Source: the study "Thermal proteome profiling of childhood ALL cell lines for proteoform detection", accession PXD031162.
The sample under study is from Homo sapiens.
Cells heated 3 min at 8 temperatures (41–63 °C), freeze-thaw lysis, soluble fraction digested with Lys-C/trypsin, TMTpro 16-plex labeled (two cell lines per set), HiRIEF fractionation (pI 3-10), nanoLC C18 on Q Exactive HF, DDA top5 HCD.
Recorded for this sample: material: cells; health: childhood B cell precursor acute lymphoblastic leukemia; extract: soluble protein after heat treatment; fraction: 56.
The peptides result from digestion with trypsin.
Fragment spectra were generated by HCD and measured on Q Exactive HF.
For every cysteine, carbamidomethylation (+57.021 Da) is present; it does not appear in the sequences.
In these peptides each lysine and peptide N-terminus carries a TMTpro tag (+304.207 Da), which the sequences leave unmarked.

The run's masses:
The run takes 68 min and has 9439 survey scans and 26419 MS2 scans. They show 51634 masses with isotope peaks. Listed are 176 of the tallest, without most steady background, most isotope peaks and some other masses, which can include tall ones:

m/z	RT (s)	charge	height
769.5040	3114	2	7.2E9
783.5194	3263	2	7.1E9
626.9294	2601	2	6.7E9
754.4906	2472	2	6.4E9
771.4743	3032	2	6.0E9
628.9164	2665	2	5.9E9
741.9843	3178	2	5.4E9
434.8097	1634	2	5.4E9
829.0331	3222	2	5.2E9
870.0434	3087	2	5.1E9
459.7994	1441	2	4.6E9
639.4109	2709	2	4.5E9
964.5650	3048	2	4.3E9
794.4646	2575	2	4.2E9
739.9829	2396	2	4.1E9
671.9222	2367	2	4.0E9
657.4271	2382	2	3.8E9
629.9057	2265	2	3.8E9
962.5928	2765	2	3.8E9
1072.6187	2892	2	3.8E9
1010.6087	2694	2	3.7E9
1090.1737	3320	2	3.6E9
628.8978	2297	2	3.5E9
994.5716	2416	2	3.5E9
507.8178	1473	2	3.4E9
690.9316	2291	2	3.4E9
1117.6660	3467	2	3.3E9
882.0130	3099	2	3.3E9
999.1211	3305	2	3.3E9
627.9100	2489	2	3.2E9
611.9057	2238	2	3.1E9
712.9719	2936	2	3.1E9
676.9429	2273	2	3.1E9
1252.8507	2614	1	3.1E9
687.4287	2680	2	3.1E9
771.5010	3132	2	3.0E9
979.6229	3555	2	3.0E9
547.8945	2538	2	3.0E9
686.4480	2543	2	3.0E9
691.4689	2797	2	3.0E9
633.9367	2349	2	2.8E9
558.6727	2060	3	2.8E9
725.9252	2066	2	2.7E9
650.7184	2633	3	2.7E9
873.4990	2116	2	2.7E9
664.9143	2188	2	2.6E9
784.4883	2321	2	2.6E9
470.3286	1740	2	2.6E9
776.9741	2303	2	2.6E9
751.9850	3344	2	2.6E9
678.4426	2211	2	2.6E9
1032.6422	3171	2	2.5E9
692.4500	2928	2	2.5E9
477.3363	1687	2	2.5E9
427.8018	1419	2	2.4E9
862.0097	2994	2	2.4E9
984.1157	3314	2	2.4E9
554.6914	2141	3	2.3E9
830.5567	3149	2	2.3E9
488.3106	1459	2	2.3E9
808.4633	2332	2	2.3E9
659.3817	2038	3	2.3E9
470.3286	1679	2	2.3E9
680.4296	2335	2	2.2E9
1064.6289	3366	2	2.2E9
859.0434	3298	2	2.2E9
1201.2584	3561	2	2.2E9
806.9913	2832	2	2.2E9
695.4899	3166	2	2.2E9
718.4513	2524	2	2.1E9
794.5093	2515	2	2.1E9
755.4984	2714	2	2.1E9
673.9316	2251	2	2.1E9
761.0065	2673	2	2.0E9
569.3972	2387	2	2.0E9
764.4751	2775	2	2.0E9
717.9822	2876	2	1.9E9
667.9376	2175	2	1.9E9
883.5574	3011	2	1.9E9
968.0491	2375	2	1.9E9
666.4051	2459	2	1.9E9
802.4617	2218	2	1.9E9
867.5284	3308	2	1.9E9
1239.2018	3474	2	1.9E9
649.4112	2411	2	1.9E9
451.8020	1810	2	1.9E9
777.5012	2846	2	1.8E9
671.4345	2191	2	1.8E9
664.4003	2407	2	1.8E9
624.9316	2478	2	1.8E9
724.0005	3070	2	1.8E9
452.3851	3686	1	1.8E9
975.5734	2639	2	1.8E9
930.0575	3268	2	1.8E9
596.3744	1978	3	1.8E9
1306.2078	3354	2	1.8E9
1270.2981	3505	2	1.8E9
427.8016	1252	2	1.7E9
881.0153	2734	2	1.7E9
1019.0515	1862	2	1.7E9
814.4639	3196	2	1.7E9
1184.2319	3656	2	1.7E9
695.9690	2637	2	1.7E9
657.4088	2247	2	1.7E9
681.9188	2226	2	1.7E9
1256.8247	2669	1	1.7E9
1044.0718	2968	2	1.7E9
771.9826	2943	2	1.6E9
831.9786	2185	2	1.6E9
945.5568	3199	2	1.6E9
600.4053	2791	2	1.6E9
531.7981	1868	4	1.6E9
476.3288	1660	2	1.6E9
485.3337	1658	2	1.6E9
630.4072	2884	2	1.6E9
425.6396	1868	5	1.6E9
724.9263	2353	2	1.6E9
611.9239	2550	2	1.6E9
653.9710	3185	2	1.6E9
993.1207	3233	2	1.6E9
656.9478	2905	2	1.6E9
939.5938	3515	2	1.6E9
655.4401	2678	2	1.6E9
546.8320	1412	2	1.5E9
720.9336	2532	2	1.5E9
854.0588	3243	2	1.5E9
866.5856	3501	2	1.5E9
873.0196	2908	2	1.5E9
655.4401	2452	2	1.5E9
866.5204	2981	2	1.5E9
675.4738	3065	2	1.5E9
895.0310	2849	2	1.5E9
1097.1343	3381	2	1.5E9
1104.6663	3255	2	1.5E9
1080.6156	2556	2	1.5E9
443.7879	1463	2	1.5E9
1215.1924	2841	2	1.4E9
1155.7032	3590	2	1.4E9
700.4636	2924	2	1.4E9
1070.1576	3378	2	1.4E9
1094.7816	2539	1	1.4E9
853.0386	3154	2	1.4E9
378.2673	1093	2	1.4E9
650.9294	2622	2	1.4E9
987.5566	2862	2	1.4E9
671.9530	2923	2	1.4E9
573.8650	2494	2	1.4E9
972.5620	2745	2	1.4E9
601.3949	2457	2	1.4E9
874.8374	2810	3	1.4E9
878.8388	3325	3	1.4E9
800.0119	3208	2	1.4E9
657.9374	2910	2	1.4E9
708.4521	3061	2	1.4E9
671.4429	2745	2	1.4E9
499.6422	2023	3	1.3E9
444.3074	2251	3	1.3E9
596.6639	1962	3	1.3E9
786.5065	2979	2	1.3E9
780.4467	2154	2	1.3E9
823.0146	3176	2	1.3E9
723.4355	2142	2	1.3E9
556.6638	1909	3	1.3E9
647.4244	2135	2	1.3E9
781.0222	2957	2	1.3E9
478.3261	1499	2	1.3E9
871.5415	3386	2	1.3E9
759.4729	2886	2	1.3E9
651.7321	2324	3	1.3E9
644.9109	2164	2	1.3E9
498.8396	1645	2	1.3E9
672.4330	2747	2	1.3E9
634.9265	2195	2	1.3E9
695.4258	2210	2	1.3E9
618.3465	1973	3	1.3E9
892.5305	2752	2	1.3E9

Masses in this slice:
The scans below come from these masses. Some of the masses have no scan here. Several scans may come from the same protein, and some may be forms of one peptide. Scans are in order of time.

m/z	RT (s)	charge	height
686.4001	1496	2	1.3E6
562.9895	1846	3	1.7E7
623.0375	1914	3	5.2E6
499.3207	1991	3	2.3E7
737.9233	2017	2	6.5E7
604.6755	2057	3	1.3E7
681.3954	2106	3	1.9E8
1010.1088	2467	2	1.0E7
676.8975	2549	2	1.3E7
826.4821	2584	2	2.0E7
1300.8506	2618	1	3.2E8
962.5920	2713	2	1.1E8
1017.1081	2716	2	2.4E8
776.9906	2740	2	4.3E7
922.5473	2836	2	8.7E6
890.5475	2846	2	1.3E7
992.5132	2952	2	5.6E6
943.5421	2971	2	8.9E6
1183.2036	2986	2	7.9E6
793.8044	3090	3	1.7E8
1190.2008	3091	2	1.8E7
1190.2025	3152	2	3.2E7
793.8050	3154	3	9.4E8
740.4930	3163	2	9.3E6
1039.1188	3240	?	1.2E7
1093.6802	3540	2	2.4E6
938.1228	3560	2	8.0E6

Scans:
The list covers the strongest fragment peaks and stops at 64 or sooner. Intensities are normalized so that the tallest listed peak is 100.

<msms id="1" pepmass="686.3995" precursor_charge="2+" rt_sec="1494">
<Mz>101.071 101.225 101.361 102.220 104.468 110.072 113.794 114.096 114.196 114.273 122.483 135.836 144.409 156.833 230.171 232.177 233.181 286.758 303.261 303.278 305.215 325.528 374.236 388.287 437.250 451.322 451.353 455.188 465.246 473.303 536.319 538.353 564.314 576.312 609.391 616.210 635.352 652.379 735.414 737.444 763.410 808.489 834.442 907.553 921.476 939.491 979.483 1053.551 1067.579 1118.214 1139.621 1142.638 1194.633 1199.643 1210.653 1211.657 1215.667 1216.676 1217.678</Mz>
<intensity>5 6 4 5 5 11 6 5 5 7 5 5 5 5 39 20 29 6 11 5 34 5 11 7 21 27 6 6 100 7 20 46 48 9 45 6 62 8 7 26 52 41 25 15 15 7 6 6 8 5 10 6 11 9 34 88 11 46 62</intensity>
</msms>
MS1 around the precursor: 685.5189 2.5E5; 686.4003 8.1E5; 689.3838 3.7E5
Peak identities: Imm-Q = 101.071 | intact tag = 305.215 | a1 = 437.250 | y1 = 451.322 | b1 = 465.246 | a2 = 536.319 | y2 = 538.353 | b2 = 564.314 | y3 = 609.391 | b3 = 635.352 | a4 = 735.414 | y4 = 737.444 | b4 = 763.410 | y5 = 808.489 | b5 = 834.442 | y6 = 907.553 | b6 = 921.476
Top candidate: CVAQASK
Confidence: 99%
Not ruled out: none found
Source protein: 26S proteasome non-ATPase regulatory subunit 11 (PSMD11, O00231)

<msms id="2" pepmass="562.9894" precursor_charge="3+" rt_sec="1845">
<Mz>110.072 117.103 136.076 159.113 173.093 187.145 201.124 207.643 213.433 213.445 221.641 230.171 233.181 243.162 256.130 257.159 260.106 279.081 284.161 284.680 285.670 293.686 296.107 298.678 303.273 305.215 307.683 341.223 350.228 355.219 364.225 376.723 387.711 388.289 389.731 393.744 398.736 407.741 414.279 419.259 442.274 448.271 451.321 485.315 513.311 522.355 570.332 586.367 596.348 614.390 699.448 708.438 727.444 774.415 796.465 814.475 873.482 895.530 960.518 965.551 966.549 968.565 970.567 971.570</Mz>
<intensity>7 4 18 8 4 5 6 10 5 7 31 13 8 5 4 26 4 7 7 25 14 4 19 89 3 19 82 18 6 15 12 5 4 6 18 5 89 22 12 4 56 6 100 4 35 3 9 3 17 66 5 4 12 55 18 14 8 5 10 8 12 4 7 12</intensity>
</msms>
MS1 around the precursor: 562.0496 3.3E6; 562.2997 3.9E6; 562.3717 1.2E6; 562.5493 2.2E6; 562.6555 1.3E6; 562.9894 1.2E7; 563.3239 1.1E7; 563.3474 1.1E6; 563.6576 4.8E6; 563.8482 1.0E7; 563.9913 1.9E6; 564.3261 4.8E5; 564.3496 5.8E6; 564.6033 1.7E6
Peak identities: Imm-H = 110.072 | Imm-Y = 136.076 | int AT = 173.093 | int LS = 201.124 | b1^2 = 221.641 | b2^2 = 257.159 | int VC = 260.106 | b3-H2O^2 = 298.678 | intact tag = 305.215 | b3^2 = 307.683 | b4-H2O^2 = 355.219 | b4^2 = 364.225 | y3^2 = 387.711 | b5-H2O^2 = 398.736 | b5^2 = 407.741 | a1 = 414.279 | b1 = 442.274 | b6-H2O^2 = 448.271 | y1 = 451.321 | a2 = 485.315 | b2 = 513.311 | a3 = 586.367 | b3-H2O = 596.348 | y2 = 614.390 | a4 = 699.448 | b4 = 727.444 | y3 = 774.415 | b5-H2O = 796.465 | b5 = 814.475 | y4 = 873.482 | b6-H2O = 895.530 | y5 = 960.518
Top candidate: HATLSVCYK
Confidence: 99%
Not ruled out: none found
Source protein: Metastasis-associated protein MTA1 (MTA1, Q13330)

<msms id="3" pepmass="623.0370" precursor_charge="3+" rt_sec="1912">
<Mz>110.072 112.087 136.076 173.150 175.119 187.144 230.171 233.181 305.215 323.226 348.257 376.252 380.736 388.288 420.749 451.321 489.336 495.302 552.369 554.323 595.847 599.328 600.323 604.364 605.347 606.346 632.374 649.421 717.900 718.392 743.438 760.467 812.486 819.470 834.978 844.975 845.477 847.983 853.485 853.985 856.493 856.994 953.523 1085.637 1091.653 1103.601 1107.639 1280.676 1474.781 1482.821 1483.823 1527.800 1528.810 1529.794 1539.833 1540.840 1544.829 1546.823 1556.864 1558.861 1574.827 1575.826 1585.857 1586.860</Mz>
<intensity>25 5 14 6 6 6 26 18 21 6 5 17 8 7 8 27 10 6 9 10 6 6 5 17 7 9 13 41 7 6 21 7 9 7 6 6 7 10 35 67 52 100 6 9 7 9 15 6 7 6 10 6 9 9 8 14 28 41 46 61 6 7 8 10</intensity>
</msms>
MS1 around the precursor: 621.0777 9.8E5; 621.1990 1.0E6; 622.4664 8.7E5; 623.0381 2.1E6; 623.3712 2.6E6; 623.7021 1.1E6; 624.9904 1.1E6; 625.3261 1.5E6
Peak identities: Imm-R-NH3 = 112.087 | Imm-Y = 136.076 | intact tag = 305.215 | a1 = 348.257 | b1 = 376.252 | b4^2 = 380.736 | b5-NH3^2 = 420.749 | y1 = 451.321 | b2 = 489.336 | y2 = 552.369 | y7^2 = 554.323 | b3 = 604.364 | y8^2 = 632.374 | y3 = 649.421 | b4-NH3 = 743.438 | b4 = 760.467 | y4 = 812.486 | y7 = 1107.639
Top candidate: ALN(+0.98)RPPTYPTK
Confidence: 99%
Not ruled out: none found
Source protein: Eukaryotic translation initiation factor 5 (EIF5, P55010)

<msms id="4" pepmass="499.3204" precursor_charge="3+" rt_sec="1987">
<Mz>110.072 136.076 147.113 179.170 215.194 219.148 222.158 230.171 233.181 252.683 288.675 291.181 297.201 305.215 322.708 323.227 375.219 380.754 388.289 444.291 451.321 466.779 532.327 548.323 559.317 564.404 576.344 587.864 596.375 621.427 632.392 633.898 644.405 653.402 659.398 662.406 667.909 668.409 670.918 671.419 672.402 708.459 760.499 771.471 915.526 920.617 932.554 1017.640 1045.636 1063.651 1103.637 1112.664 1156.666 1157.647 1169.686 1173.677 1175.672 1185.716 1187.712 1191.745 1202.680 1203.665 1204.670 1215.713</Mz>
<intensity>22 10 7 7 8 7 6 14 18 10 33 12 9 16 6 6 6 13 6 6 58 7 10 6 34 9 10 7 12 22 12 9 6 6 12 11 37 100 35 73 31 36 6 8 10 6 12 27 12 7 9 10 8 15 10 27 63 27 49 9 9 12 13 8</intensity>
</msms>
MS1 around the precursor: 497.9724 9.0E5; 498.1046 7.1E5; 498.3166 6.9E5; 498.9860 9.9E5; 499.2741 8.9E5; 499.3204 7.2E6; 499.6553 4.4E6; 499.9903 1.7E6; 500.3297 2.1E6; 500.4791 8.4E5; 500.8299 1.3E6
Peak identities: b2^2 = 288.675 | intact tag = 305.215 | y1 = 451.321 | b6^2 = 466.779 | b2-NH3 = 559.317 | y2 = 564.404 | b2 = 576.344 | y3 = 621.427 | b3-H2O = 671.419 | b3-NH3 = 672.402 | y4 = 708.459 | b4-NH3 = 771.471 | b6-NH3 = 915.526 | y6 = 920.617 | b6 = 932.554 | a7 = 1017.640 | b7 = 1045.636
Top candidate: RDIVSGLK
Confidence: 99%
Not ruled out: none found
Source protein: Rho GDP-dissociation inhibitor 2 (ARHGDIB, P52566)

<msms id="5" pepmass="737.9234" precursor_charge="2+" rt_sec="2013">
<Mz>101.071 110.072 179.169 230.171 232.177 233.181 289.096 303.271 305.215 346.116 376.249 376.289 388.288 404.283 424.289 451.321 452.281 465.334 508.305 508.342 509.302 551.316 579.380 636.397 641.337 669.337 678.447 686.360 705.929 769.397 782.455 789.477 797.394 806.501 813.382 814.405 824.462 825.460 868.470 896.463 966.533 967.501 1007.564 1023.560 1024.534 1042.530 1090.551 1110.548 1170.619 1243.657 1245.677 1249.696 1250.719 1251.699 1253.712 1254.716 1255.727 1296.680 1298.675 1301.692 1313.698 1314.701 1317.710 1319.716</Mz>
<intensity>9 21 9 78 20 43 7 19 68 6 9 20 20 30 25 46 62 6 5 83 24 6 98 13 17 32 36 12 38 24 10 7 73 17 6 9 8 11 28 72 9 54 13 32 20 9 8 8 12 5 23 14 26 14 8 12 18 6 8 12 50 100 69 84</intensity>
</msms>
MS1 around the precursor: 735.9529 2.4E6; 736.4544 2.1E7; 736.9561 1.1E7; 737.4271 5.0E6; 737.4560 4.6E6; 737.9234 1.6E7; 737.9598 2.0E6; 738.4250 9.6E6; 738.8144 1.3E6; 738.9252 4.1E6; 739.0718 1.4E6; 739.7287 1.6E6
Peak identities: Imm-Q = 101.071 | int CQ = 289.096 | intact tag = 305.215 | int GCQ = 346.116 | a1 = 424.289 | y1 = 451.321 | b1 = 452.281 | y2 = 508.342 | b2 = 509.302 | y3 = 579.380 | a3 = 641.337 | b3 = 669.337 | y4 = 678.447 | a4 = 769.397 | y5-NH3 = 789.477 | b4 = 797.394 | y5 = 806.501 | a5 = 868.470 | b5 = 896.463 | y6 = 966.533 | b6 = 967.501 | y7 = 1023.560
Top candidate: FGCQVAGK
Confidence: 99%
Not ruled out: none found
Source protein: Ketohexokinase (KHK, P50053)

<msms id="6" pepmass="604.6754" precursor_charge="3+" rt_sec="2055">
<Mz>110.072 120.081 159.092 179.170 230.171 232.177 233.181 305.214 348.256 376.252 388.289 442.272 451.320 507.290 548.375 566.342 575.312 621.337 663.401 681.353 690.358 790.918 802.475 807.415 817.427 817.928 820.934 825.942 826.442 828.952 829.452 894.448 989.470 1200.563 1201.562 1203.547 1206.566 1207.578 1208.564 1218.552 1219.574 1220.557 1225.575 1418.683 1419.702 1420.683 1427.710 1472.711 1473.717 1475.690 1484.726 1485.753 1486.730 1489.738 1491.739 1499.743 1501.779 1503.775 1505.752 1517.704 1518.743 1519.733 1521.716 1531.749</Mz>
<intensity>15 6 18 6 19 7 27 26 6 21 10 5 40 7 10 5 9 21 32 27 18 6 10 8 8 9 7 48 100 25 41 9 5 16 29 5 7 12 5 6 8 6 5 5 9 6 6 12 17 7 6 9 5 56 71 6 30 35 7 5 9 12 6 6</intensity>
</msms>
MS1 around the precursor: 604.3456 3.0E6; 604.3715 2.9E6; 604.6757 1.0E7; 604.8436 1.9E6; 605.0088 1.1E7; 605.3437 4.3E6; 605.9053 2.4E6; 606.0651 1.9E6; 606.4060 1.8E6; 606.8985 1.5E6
Peak identities: Imm-W = 159.092 | intact tag = 305.214 | a1 = 348.256 | b1 = 376.252 | y1 = 451.320 | b2 = 507.290 | y2 = 566.342 | b7^2 = 575.312 | b3 = 621.337 | y3 = 663.401 | b9^2 = 681.353 | y4-NH3 = 802.475 | b4 = 807.415 | b5 = 894.448
Top candidate: AMNWSVRPDK
Confidence: 99%
Not ruled out: none found
Source protein: DDB1- and CUL4-associated factor 7 (DCAF7, P61962)

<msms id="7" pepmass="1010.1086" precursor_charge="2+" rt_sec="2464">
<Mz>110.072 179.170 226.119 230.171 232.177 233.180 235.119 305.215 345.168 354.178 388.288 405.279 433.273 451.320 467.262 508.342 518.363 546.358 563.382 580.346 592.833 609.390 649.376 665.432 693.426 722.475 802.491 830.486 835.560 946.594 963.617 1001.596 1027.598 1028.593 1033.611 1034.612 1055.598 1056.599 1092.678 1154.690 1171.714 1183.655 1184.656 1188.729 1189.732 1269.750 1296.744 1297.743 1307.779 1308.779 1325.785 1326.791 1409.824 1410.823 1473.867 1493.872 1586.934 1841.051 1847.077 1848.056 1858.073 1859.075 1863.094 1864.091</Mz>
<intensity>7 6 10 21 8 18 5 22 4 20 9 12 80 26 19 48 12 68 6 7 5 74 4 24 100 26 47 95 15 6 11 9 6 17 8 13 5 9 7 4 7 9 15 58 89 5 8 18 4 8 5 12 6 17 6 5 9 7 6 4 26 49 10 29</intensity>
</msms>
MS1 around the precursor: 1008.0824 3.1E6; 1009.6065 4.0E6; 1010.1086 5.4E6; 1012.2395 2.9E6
Peak identities: Imm-H = 110.072 | int HP = 235.119 | intact tag = 305.215 | a1 = 405.279 | b1 = 433.273 | y1 = 451.320 | y2 = 508.342 | a2 = 518.363 | b2 = 546.358 | b7^2 = 592.833 | y3 = 609.390 | b8^2 = 649.376 | a3 = 665.432 | b3 = 693.426 | y4 = 722.475 | a4 = 802.491 | b4 = 830.486 | y5 = 835.560 | y6-NH3 = 946.594 | y6 = 963.617 | p-NH3^2 = 1001.596 | a6 = 1028.593 | b6 = 1056.599 | y7 = 1092.678 | y8-H2O = 1171.714 | b7 = 1184.656 | y8 = 1189.732 | b8 = 1297.743 | y9-H2O = 1308.779 | y9 = 1326.791 | b9 = 1410.823 | y10 = 1473.867 | b10-H2O = 1493.872 | y11 = 1586.934
Top candidate: QLFHPEQLITGK
Confidence: 65%
Not ruled out: QIFHPEQLITGK (25%)
Mass alone cannot separate the I and L versions.
Source protein: Tubulin alpha-1A chain (TUBA1A, Q71U36) (or a close relative)

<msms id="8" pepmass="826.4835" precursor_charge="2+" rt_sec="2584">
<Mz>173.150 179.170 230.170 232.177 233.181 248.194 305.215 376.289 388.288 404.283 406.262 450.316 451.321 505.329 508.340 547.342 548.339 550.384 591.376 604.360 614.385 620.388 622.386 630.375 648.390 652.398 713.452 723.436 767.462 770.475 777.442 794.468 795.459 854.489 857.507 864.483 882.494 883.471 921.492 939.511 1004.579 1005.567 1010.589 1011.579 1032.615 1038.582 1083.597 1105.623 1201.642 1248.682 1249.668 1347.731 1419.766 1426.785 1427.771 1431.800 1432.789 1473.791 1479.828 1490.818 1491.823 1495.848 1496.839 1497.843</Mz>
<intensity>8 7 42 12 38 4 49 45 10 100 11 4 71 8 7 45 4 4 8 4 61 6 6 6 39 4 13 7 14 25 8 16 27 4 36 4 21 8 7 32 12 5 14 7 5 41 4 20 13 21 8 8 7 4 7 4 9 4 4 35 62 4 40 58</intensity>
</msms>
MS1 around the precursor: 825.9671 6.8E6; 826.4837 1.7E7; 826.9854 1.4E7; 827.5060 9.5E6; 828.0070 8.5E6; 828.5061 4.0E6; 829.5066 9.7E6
Peak identities: intact tag = 305.215 | a1 = 376.289 | b1 = 404.283 | y1 = 451.321 | b2 = 547.342 | y2 = 614.385 | b3-H2O = 630.375 | b3 = 648.390 | y3 = 713.452 | a4 = 767.462 | y4 = 770.475 | b4-H2O = 777.442 | b4 = 795.459 | y5 = 857.507 | b5-H2O = 864.483 | b5 = 882.494 | b6 = 939.511 | y6 = 1004.579 | a7 = 1010.589 | b7 = 1038.582 | y7 = 1105.623 | b8 = 1201.642 | y8 = 1248.682
Top candidate: VE(+14.02)TFSGVYK
Confidence: 90%
Not ruled out: none found
Source protein: Small ribosomal subunit protein eS7 (RPS7, P62081)

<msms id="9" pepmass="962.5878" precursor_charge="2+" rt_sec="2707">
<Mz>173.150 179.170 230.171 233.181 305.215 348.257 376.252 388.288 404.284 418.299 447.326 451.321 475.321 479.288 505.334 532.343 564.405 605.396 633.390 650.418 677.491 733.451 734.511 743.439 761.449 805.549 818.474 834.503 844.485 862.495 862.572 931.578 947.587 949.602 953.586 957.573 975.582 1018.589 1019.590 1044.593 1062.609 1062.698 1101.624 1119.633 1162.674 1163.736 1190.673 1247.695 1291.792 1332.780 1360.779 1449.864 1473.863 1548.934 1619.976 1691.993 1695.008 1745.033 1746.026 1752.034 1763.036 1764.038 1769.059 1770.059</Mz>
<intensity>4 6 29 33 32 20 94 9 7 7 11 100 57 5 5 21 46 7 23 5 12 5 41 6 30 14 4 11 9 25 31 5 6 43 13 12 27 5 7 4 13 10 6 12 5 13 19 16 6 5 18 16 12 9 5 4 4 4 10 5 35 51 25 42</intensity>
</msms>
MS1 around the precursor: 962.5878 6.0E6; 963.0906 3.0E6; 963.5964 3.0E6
Peak identities: intact tag = 305.215 | a1 = 348.257 | b1 = 376.252 | a2 = 447.326 | y1 = 451.321 | b2 = 475.321 | b3 = 532.343 | y2 = 564.405 | a4 = 605.396 | b4 = 633.390 | y3 = 677.491 | a5 = 733.451 | y4 = 734.511 | b5-H2O = 743.439 | b5 = 761.449 | y5 = 805.549 | a6 = 834.503 | b6-H2O = 844.485 | b6 = 862.495 | y6 = 862.572 | a7 = 947.587 | y7 = 949.602 | p-H2O^2 = 953.586 | b7-H2O = 957.573 | b7 = 975.582 | b8 = 1062.609 | b9-H2O = 1101.624 | b9 = 1119.633 | a10 = 1162.674 | y9 = 1163.736 | b10 = 1190.673 | b11 = 1247.695 | y10 = 1291.792 | a12 = 1332.780 | b12 = 1360.779 | y12 = 1449.864 | b13 = 1473.863 | y13 = 1548.934
Top candidate: AVGTQTLSGAGLLK
Confidence: 99%
Not ruled out: none found
Source protein: Sorting nexin-1 (SNX1, Q13596)

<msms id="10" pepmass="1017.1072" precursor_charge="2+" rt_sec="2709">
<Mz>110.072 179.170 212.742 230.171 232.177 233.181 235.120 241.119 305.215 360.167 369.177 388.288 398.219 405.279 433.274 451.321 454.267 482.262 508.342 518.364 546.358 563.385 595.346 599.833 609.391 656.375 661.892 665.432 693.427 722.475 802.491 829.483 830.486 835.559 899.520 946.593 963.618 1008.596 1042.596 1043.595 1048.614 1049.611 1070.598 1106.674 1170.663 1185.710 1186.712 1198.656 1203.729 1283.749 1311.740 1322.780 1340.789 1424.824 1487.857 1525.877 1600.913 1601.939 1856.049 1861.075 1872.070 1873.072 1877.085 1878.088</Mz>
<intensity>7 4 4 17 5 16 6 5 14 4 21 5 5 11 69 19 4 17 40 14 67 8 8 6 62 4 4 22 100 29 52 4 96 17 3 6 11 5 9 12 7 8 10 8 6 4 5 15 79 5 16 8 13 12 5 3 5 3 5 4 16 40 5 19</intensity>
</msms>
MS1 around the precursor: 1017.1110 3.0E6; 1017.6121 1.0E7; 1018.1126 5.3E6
Peak identities: Imm-H = 110.072 | int HP = 235.120 | int PE(+14.02) = 241.119 | intact tag = 305.215 | int PE(+14.02)Q = 369.177 | int LFH = 398.219 | a1 = 405.279 | b1 = 433.274 | y1 = 451.321 | int PE(+14.02)QL = 482.262 | y2 = 508.342 | a2 = 518.364 | b2 = 546.358 | int PE(+14.02)QLI = 595.346 | b7^2 = 599.833 | y3 = 609.391 | b8^2 = 656.375 | y9-H2O^2 = 661.892 | a3 = 665.432 | b3 = 693.427 | y4 = 722.475 | a4 = 802.491 | b4 = 830.486 | y5 = 835.559 | y6-NH3 = 946.593 | y6 = 963.618 | p-NH3^2 = 1008.596 | a6 = 1042.596 | a6 iso1 = 1043.595 | b6 = 1070.598 | y7 = 1106.674 | a7 = 1170.663 | y8-H2O = 1185.710 | y8-NH3 = 1186.712 | b7 = 1198.656 | y8 = 1203.729 | a8 = 1283.749 | b8 = 1311.740 | y9-H2O = 1322.780 | y9 = 1340.789 | b9 = 1424.824 | y10 = 1487.857 | b10 = 1525.877
Top candidate: QLFHPE(+14.02)QLITGK
Confidence: 80%
Not ruled out: QIFHPE(+14.02)QLITGK (10%)
Mass alone cannot separate the I and L versions.
Source protein: Tubulin alpha-1A chain (TUBA1A, Q71U36) (or a close relative)

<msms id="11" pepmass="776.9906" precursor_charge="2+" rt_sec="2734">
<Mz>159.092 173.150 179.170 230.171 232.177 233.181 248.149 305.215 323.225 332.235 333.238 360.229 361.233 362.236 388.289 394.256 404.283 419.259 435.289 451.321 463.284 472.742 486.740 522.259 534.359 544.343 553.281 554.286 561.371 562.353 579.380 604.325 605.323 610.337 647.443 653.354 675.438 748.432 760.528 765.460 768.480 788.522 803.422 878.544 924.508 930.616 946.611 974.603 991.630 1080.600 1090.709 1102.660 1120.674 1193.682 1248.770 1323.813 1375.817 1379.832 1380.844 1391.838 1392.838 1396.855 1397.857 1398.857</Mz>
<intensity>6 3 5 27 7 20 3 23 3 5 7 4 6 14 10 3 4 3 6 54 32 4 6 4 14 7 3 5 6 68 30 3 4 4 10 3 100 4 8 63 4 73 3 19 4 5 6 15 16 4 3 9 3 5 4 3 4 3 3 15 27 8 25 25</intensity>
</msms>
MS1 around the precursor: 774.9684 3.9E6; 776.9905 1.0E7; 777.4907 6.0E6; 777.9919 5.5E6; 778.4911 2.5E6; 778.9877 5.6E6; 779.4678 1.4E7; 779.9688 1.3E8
Peak identities: Imm-W = 159.092 | intact tag = 305.215 | b1 = 362.236 | a2 = 435.289 | y1 = 451.321 | b2 = 463.284 | a3 = 534.359 | b3-H2O = 544.343 | y2-H2O = 561.371 | b3 = 562.353 | y2 = 579.380 | a4 = 647.443 | b4 = 675.438 | y3-NH3 = 748.432 | a5 = 760.528 | y3 = 765.460 | p-NH3^2 = 768.480 | b5 = 788.522 | y4 = 878.544 | a6 = 946.611 | b6 = 974.603 | y5 = 991.630 | b7 = 1102.660
Top candidate: GTVLIWQK
Confidence: 99%
Not ruled out: none found
Source protein: Probable tRNA(His) guanylyltransferase (THG1L, Q9NWX6)

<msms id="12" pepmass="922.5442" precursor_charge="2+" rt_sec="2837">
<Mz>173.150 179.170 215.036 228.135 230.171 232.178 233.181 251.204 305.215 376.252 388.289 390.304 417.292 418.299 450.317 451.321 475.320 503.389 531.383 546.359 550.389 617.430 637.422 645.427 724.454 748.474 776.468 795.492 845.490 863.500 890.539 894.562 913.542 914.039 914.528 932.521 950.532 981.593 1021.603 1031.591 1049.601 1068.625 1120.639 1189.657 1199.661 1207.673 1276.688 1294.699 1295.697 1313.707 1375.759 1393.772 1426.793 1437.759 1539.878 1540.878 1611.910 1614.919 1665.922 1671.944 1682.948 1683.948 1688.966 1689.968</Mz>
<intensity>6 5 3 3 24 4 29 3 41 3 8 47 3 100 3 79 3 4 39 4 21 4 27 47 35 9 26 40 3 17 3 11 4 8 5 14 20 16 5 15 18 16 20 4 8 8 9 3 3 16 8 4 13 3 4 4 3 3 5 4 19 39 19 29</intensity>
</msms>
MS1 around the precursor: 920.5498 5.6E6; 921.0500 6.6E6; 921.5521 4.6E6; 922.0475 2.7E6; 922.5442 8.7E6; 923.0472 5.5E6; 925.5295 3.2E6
Peak identities: int IN = 228.135 | intact tag = 305.215 | a1 = 390.304 | b1 = 418.299 | y1 = 451.321 | a2 = 503.389 | b2 = 531.383 | y2 = 550.389 | a3 = 617.430 | y3 = 637.422 | b3 = 645.427 | y4 = 724.454 | a4 = 748.474 | b4 = 776.468 | y5 = 795.492 | b5-H2O = 845.490 | b5 = 863.500 | y6 = 894.562 | p-H2O^2 = 913.542 | p-NH3^2 = 914.039 | b6-H2O = 932.521 | b6 = 950.532 | y7 = 981.593 | a7 = 1021.603 | b7-H2O = 1031.591 | b7 = 1049.601 | y8 = 1068.625 | b8 = 1120.639 | b9-H2O = 1189.657 | y9 = 1199.661 | b9 = 1207.673 | b10-H2O = 1276.688 | b10 = 1294.699 | y10-H2O = 1295.697 | y10 = 1313.707 | b11-H2O = 1375.759 | b11 = 1393.772 | y11 = 1426.793
Top candidate: IINMSSVASSVK
Confidence: 99%
Not ruled out: none found
Source protein: Dehydrogenase/reductase SDR family member 6 (BDH2, Q9BUT1)

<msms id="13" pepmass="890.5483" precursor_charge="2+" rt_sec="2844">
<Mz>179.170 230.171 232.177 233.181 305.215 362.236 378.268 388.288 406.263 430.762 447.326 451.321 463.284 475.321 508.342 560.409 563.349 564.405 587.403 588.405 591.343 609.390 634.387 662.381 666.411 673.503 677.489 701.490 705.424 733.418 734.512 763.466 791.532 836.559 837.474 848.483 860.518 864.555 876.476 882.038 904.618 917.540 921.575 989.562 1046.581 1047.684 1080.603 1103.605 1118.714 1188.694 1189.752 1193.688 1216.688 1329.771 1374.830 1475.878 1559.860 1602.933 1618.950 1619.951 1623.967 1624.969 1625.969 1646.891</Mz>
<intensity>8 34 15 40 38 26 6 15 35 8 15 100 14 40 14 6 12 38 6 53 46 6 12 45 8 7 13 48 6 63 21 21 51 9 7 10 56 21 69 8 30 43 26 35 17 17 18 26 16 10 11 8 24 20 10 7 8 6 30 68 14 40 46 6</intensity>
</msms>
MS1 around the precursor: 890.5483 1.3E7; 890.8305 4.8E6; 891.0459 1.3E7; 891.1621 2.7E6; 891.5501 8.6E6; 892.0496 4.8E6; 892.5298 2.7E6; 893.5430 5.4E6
Peak identities: intact tag = 305.215 | a1 = 378.268 | b1 = 406.263 | y1 = 451.321 | b2 = 463.284 | a3 = 563.349 | y2 = 564.405 | b3 = 591.343 | a4 = 634.387 | b4 = 662.381 | y3 = 677.489 | a5 = 705.424 | b5 = 733.418 | y4 = 734.512 | y5 = 791.532 | a6 = 848.483 | b6 = 876.476 | p-NH3^2 = 882.038 | y6 = 904.618 | b7 = 989.562 | b8 = 1046.581 | y7 = 1047.684 | b9 = 1103.605 | y8 = 1118.714 | a10 = 1188.694 | y9 = 1189.752 | b10 = 1216.688 | b11 = 1329.771 | y11 = 1374.830
Top candidate: TGQAAE(+14.02)LGGLLK
Confidence: 90%
Not ruled out: none found
Source protein: 26S proteasome non-ATPase regulatory subunit 11 (PSMD11, O00231)

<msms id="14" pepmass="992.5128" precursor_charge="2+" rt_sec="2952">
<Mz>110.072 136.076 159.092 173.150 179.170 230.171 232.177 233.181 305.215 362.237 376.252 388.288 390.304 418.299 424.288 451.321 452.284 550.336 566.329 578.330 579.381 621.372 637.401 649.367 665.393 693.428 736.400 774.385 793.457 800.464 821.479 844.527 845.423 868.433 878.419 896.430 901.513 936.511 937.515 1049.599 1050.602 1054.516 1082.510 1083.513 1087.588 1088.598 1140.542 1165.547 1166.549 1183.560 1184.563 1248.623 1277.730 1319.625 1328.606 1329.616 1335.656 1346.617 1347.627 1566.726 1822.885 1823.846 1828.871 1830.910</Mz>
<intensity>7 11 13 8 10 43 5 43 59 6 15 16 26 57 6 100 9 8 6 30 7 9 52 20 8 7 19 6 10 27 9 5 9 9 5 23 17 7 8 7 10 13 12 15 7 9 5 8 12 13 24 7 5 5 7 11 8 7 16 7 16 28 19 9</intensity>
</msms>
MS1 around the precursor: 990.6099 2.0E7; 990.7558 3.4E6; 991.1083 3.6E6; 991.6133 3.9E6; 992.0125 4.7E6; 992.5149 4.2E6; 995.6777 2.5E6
Peak identities: Imm-Y = 136.076 | Imm-W = 159.092 | intact tag = 305.215 | a1 = 390.304 | b1 = 418.299 | y1 = 451.321 | a2 = 550.336 | b2 = 578.330 | a3 = 621.372 | y2 = 637.401 | b3 = 649.367 | b4 = 736.400 | y3 = 800.464 | a5 = 868.433 | b5-H2O = 878.419 | b5 = 896.430 | y4 = 901.513 | a6 = 1054.516 | b6 = 1082.510 | b6 iso1 = 1083.513 | y5 = 1087.588 | y5 iso1 = 1088.598 | b7-H2O = 1165.547 | b7-H2O iso1 = 1166.549 | b7 = 1183.560 | b7 iso1 = 1184.563 | b8-H2O = 1328.606 | b8-H2O iso1 = 1329.616 | b8 = 1346.617 | b8 iso1 = 1347.627
Top candidate: LCASCWTYWK with an M+1 precursor
Confidence: 99%
Not ruled out: none found
Source protein: Metastasis-associated protein MTA1 (MTA1, Q13330)

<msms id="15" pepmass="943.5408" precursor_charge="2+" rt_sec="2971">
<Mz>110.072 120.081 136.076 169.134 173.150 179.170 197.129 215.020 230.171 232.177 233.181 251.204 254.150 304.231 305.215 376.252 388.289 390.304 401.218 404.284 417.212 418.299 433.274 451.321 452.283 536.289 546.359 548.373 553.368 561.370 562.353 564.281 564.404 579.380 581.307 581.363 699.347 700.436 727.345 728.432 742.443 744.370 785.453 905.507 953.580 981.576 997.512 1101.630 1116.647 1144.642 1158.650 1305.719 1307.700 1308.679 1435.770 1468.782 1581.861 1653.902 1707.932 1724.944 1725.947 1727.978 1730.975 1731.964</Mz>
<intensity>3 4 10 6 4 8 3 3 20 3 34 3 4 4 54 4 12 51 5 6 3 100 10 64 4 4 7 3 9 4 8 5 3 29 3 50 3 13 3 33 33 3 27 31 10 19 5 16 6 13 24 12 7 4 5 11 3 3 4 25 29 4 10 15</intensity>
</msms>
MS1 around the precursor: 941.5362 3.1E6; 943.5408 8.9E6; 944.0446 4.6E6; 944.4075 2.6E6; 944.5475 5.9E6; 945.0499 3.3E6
Peak identities: Imm-F = 120.081 | Imm-Y = 136.076 | int PV-CO = 169.134 | int PV = 197.129 | int GPV = 254.150 | intact tag = 305.215 | a1 = 390.304 | int FGPV = 401.218 | int GPVY = 417.212 | b1 = 418.299 | y1 = 451.321 | a2 = 553.368 | y2-H2O = 561.370 | y2-NH3 = 562.353 | y2 = 579.380 | b2 = 581.363 | a3 = 700.436 | b3 = 728.432 | y3 = 742.443 | b4 = 785.453 | y4 = 905.507 | a6 = 953.580 | b6 = 981.576 | y6 = 1101.630 | a7 = 1116.647 | b7 = 1144.642 | y7 = 1158.650 | y8 = 1305.719 | b8 = 1307.700 | b9 = 1435.770 | y9 = 1468.782
Top candidate: IYFGPVYYQK
Confidence: 99%
Not ruled out: none found
Source protein: DNA-directed RNA polymerase III subunit RPC2 (POLR3B, Q9NW08)

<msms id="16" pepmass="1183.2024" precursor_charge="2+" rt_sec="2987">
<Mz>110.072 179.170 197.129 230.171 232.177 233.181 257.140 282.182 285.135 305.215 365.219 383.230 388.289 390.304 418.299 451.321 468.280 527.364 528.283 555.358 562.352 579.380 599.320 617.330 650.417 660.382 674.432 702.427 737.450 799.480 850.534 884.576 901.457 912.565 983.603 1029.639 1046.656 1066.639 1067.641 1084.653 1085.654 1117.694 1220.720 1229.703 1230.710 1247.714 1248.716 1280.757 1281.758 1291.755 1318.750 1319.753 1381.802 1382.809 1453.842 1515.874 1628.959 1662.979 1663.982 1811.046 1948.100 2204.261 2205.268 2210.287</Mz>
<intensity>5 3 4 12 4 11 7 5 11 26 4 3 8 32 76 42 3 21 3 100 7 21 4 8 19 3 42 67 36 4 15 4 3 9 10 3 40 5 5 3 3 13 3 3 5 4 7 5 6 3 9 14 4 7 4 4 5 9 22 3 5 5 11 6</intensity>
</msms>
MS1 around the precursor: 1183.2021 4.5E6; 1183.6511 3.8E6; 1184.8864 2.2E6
Peak identities: Imm-H = 110.072 | int PV = 197.129 | int HF-CO = 257.140 | int PLA = 282.182 | int HF = 285.135 | intact tag = 305.215 | int PLAT = 383.230 | a1 = 390.304 | b1 = 418.299 | y1 = 451.321 | int PVISA = 468.280 | a2 = 527.364 | b2 = 555.358 | y2-H2O = 562.352 | int PLATYA = 617.330 | a3 = 674.432 | b3 = 702.427 | b4 = 799.480 | a5 = 884.576 | b5 = 912.565 | b6 = 983.603 | y7-H2O = 1029.639 | b7-H2O = 1066.639 | b7-H2O iso1 = 1067.641 | b7 = 1084.653 | b7 iso1 = 1085.654 | b8-H2O = 1229.703 | b8 = 1247.714 | b9 = 1318.750 | b9 iso1 = 1319.753 | y14 = 1811.046 | y15 = 1948.100
Top candidate: IHFPLATYAPVISAEK
Confidence: 90%
Not ruled out: none found
Source protein: Tubulin alpha-1A chain (TUBA1A, Q71U36) (or a close relative)

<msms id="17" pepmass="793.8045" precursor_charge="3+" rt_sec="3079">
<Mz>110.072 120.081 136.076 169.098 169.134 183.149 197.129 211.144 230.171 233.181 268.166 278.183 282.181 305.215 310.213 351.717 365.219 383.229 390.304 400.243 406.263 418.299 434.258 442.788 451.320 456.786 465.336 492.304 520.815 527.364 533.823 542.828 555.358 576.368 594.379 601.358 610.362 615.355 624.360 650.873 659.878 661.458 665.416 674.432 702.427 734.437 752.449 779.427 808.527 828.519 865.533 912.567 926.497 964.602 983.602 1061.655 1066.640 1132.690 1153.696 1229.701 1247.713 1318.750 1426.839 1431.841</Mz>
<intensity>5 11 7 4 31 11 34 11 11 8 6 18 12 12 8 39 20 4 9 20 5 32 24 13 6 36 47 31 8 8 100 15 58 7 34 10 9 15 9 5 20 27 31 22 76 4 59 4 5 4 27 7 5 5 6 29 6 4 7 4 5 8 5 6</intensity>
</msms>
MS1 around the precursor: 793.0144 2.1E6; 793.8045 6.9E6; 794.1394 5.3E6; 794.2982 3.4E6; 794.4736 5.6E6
Against scan 16, the neutral mass is about 14.00 Da heavier. The peaks in common include scan 16's b1, b2, b3, b5, b6, b8, b9 and y1.
Peak identities: Imm-H = 110.072 | Imm-F = 120.081 | Imm-Y = 136.076 | int AP = 169.098 | int PV-CO = 169.134 | int PL-CO = 183.149 | int PV = 197.129 | int PL = 211.144 | int APV = 268.166 | b2^2 = 278.183 | int PLA = 282.181 | intact tag = 305.215 | int PVI = 310.213 | b3^2 = 351.717 | int PLAT = 383.229 | a1 = 390.304 | b4^2 = 400.243 | b1 = 418.299 | y1 = 451.320 | b5^2 = 456.786 | b6^2 = 492.304 | a2 = 527.364 | b7-H2O^2 = 533.823 | b7^2 = 542.828 | b2 = 555.358 | y2-H2O = 576.368 | y2 = 594.379 | b8-H2O^2 = 615.355 | b8^2 = 624.360 | b9-H2O^2 = 650.873 | b9^2 = 659.878 | y3 = 665.416 | a3 = 674.432 | b3 = 702.427 | y4-H2O = 734.437 | y4 = 752.449 | y5 = 865.533 | b5 = 912.567 | y6 = 964.602 | b6 = 983.602 | y7 = 1061.655 | b7-H2O = 1066.640 | y8 = 1132.690 | b8-H2O = 1229.701 | b8 = 1247.713 | b9 = 1318.750
Top candidate: IHFPLATYAPVISAE(+14.02)K
Confidence: 90%
Not ruled out: none found
Source protein: Tubulin alpha-1A chain (TUBA1A, Q71U36) (or a close relative)

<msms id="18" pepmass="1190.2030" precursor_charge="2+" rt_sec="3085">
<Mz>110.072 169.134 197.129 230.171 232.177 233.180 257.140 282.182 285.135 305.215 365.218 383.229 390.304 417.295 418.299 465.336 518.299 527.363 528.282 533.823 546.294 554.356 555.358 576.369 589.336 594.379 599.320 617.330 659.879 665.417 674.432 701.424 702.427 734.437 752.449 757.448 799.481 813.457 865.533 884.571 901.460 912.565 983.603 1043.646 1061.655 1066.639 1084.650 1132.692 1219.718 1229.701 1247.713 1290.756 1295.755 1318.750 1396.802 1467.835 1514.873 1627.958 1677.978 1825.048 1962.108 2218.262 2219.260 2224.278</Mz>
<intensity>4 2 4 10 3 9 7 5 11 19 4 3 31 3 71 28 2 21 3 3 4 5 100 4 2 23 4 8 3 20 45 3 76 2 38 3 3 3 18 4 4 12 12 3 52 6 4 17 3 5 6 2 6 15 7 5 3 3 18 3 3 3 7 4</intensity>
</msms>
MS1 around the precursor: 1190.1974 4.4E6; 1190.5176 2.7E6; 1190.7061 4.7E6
Same neutral mass as scan 17, at another charge and at about the same time. Shared peaks include scan 17's b9, b9^2, y2, y3, y4, y5, y7 and y8.
Peak identities: Imm-H = 110.072 | int PV-CO = 169.134 | int PV = 197.129 | int HF-CO = 257.140 | int PLA = 282.182 | int HF = 285.135 | intact tag = 305.215 | int PLAT = 383.229 | a1 = 390.304 | b1 = 418.299 | a2 = 527.363 | int PLATY = 546.294 | b2 = 555.358 | y2-H2O = 576.369 | y2 = 594.379 | int PLATYA = 617.330 | b9^2 = 659.879 | y3 = 665.417 | a3 = 674.432 | b3 = 702.427 | y4-H2O = 734.437 | y4 = 752.449 | b4 = 799.481 | y5 = 865.533 | a5 = 884.571 | b5 = 912.565 | b6 = 983.603 | y7-H2O = 1043.646 | y7 = 1061.655 | b7-H2O = 1066.639 | b7 = 1084.650 | y8 = 1132.692 | a8 = 1219.718 | b8-H2O = 1229.701 | b8 = 1247.713 | a9 = 1290.756 | y9 = 1295.755 | b9 = 1318.750 | y10 = 1396.802 | y11 = 1467.835 | b11 = 1514.873 | b12 = 1627.958 | y13 = 1677.978 | y14 = 1825.048 | y15 = 1962.108
Top candidate: IHFPLATYAPVISAE(+14.02)K
Confidence: 90%
Not ruled out: none found
Source protein: Tubulin alpha-1A chain (TUBA1A, Q71U36) (or a close relative)

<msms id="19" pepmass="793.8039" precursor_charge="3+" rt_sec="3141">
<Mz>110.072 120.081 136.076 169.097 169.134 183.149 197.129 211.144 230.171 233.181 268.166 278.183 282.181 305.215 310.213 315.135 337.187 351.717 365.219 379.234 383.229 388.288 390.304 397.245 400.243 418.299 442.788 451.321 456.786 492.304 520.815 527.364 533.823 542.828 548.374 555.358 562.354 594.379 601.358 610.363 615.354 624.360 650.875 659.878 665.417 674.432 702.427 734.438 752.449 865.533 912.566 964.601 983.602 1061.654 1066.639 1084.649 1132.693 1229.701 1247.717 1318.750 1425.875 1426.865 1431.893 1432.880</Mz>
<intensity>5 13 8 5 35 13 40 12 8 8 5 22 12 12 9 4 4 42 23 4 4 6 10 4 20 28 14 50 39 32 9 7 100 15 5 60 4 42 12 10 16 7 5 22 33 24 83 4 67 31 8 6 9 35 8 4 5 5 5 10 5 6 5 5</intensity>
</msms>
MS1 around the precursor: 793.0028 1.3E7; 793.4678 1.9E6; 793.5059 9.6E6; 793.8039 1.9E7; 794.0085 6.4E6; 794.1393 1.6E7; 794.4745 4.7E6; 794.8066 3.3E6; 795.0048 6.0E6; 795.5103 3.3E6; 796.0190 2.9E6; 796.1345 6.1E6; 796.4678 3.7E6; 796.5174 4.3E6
The same neutral mass as scan 18, at another charge. Shared peaks include scan 18's b9, b9^2, y2, y3, y4, y5, y7 and y8.
Peak identities: Imm-H = 110.072 | Imm-F = 120.081 | Imm-Y = 136.076 | int AP = 169.097 | int PV-CO = 169.134 | int PL-CO = 183.149 | int PV = 197.129 | int PL = 211.144 | int APV = 268.166 | b2^2 = 278.183 | int PLA = 282.181 | intact tag = 305.215 | int PVI = 310.213 | b3^2 = 351.717 | int PLAT = 383.229 | a1 = 390.304 | int PVIS = 397.245 | b4^2 = 400.243 | b1 = 418.299 | y1 = 451.321 | b5^2 = 456.786 | b6^2 = 492.304 | a2 = 527.364 | b7-H2O^2 = 533.823 | b7^2 = 542.828 | b2 = 555.358 | y2 = 594.379 | b8-H2O^2 = 615.354 | b8^2 = 624.360 | b9-H2O^2 = 650.875 | b9^2 = 659.878 | y3 = 665.417 | a3 = 674.432 | b3 = 702.427 | y4-H2O = 734.438 | y4 = 752.449 | y5 = 865.533 | b5 = 912.566 | y6 = 964.601 | b6 = 983.602 | y7 = 1061.654 | b7-H2O = 1066.639 | b7 = 1084.649 | y8 = 1132.693 | b8-H2O = 1229.701 | b8 = 1247.717 | b9 = 1318.750
Top candidate: IHFPLATYAPVISAE(+14.02)K
Confidence: 90%
Not ruled out: none found
Source protein: Tubulin alpha-1A chain (TUBA1A, Q71U36) (or a close relative)

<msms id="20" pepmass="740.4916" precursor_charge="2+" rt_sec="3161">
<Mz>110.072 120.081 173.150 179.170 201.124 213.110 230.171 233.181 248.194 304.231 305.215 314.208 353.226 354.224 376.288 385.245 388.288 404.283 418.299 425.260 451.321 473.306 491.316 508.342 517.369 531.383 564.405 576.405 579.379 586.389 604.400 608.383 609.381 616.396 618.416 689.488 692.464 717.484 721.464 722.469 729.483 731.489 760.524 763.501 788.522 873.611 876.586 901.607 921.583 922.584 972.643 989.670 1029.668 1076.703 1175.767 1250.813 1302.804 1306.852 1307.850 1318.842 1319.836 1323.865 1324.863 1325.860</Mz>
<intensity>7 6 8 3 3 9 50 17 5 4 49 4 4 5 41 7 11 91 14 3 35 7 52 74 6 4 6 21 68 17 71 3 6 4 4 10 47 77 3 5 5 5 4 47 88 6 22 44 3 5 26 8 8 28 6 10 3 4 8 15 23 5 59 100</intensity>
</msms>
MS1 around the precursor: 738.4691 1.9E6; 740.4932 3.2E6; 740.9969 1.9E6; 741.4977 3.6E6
Peak identities: int SL = 201.124 | intact tag = 305.215 | int SLL = 314.208 | a1 = 376.288 | int SLLA = 385.245 | b1 = 404.283 | y1 = 451.321 | b2-H2O = 473.306 | b2 = 491.316 | a3 = 576.405 | y2 = 579.379 | b3-H2O = 586.389 | b3 = 604.400 | a4 = 689.488 | y3 = 692.464 | b4 = 717.484 | p-H2O^2 = 731.489 | a5 = 760.524 | y4 = 763.501 | b5 = 788.522 | a6 = 873.611 | y5 = 876.586 | b6 = 901.607 | y6-NH3 = 972.643 | y6 = 989.670 | b7 = 1029.668 | y7 = 1076.703
Top candidate: VSLLALQK
Confidence: 60%
Not ruled out: VSLALLQK (10%)
The peaks leave doubt about the order of one residue pair.

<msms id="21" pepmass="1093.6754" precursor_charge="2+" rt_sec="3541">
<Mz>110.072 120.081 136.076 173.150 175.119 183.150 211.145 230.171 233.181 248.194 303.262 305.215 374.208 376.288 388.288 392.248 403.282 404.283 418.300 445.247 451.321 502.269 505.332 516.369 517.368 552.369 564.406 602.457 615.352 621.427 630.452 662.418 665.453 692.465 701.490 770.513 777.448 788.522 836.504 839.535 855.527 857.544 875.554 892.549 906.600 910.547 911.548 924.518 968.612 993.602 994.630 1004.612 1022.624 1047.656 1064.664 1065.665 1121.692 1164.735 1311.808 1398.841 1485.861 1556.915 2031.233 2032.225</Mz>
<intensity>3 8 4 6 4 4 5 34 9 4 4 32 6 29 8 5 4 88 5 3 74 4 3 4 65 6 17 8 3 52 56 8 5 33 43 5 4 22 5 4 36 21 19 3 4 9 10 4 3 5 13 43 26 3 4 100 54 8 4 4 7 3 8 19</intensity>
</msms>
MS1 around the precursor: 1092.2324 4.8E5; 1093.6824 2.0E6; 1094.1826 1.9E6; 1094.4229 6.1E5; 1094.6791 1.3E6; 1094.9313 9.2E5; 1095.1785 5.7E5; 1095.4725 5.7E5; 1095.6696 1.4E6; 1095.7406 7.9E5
Peak identities: Imm-F = 120.081 | Imm-Y = 136.076 | int PI-CO = 183.150 | int PI = 211.145 | intact tag = 305.215 | int PIY = 374.208 | a1 = 376.288 | b1 = 404.283 | int PIYA = 445.247 | y1 = 451.321 | int PIYAG = 502.269 | b2 = 517.368 | y2 = 564.406 | a3 = 602.457 | int PIYAGL = 615.352 | y3 = 621.427 | b3 = 630.452 | y4 = 692.465 | b4 = 701.490 | b5-H2O = 770.513 | b5 = 788.522 | y5 = 855.527 | b6-H2O = 857.544 | b6 = 875.554 | y6 = 968.612 | a7 = 994.630 | b7-H2O = 1004.612 | b7 = 1022.624 | y7 = 1065.665 | b8 = 1121.692 | y8 = 1164.735 | y9 = 1311.808 | y10 = 1398.841 | y11 = 1485.861 | y12 = 1556.915
Top candidate: VLLASSFVPIYAGLK
Confidence: 99%
Not ruled out: none found
Source protein: Patatin-like phospholipase domain-containing protein 4 (PNPLA4, P41247)

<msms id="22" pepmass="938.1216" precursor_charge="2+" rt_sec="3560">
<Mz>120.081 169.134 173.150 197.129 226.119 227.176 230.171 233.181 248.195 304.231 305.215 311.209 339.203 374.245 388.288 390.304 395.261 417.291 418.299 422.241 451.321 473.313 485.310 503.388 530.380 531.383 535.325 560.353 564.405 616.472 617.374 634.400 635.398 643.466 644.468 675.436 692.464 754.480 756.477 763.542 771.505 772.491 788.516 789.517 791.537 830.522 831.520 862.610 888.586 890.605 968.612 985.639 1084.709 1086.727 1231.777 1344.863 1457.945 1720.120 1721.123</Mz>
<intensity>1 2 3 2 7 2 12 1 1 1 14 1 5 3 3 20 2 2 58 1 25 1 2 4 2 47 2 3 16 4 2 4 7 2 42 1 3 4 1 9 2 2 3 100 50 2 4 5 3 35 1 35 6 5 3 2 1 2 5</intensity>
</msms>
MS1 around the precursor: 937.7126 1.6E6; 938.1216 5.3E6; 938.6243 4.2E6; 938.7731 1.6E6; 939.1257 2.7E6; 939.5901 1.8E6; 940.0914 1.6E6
Peak identities: Imm-F = 120.081 | int VP-CO = 169.134 | int VP = 197.129 | int PQ = 226.119 | int II = 227.176 | intact tag = 305.215 | int PQL = 339.203 | int IIF = 374.245 | a1 = 390.304 | b1 = 418.299 | int PVPQ = 422.241 | y1 = 451.321 | int IIFV = 473.313 | a2 = 503.388 | b2 = 531.383 | int PVPQL = 535.325 | y2 = 564.405 | a3 = 616.472 | b3 = 644.468 | y3-NH3 = 675.436 | y3 = 692.464 | a4 = 763.542 | y4-H2O = 771.505 | y4-NH3 = 772.491 | y4 = 789.517 | b4 = 791.537 | a5 = 862.610 | y5 = 888.586 | b5 = 890.605 | y6-NH3 = 968.612 | y6 = 985.639 | y7 = 1084.709 | b7 = 1086.727 | y8 = 1231.777 | y9 = 1344.863 | y10 = 1457.945
Top candidate: IIIFVPVPQLK
Confidence: 99%
Not ruled out: none found
Source protein: Small ribosomal subunit protein eS7 (RPS7, P62081)

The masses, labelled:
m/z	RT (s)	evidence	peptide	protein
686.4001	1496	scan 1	CVAQASK	PSMD11
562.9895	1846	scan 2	HATLSVCYK	MTA1
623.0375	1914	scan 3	ALN(+0.98)RPPTYPTK	EIF5
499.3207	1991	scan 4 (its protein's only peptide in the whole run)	RDIVSGLK	ARHGDIB (rests on one peptide)
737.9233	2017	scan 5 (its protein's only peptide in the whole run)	FGCQVAGK	KHK (rests on one peptide)
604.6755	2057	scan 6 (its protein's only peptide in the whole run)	AMNWSVRPDK	DCAF7 (rests on one peptide)
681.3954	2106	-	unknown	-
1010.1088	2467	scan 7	QLFHPEQLITGK (I or L uncertain)	TUBA1A (or a close relative)
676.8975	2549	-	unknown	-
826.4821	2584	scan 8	VE(+14.02)TFSGVYK	RPS7
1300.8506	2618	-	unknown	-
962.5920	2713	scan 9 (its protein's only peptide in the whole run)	AVGTQTLSGAGLLK	SNX1 (rests on one peptide)
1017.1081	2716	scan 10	QLFHPE(+14.02)QLITGK (I or L uncertain)	TUBA1A (or a close relative)
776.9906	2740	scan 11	GTVLIWQK	THG1L
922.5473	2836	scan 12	IINMSSVASSVK	BDH2
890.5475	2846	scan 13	TGQAAE(+14.02)LGGLLK	PSMD11
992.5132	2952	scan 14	LCASCWTYWK with an M+1 precursor	MTA1
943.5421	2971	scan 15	IYFGPVYYQK	POLR3B
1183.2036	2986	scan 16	IHFPLATYAPVISAEK	TUBA1A (or a close relative)
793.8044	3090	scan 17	IHFPLATYAPVISAE(+14.02)K	TUBA1A (or a close relative)
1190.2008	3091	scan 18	IHFPLATYAPVISAE(+14.02)K	TUBA1A (or a close relative)
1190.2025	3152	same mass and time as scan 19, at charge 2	IHFPLATYAPVISAE(+14.02)K	TUBA1A (or a close relative)
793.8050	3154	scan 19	IHFPLATYAPVISAE(+14.02)K	TUBA1A (or a close relative)
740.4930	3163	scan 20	VSLLALQK (uncertain)	-
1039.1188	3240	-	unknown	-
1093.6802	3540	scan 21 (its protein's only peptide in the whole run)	VLLASSFVPIYAGLK	PNPLA4 (rests on one peptide)
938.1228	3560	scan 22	IIIFVPVPQLK	RPS7

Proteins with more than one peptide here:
- Scans 1 and 13: 2 peptides of 26S proteasome non-ATPase regulatory subunit 11 (PSMD11, O00231). These scans cover residues 60-71 and 289-295 of its 422 residues.
- Scans 2 and 14: 2 peptides of Metastasis-associated protein MTA1 (MTA1, Q13330). These scans cover residues 62-70 and 416-425 of its 715 residues.
- Scans 7, 10, 16, 17, 18 and 19: 2 peptides of Tubulin alpha-1A chain (TUBA1A, Q71U36). These scans cover residues 85-96 and 265-280 of its 451 residues. Each could also come from a close relative.
- Scans 8 and 22: 2 peptides of Small ribosomal subunit protein eS7 (RPS7, P62081). These scans cover residues 60-70 and 170-178 of its 194 residues.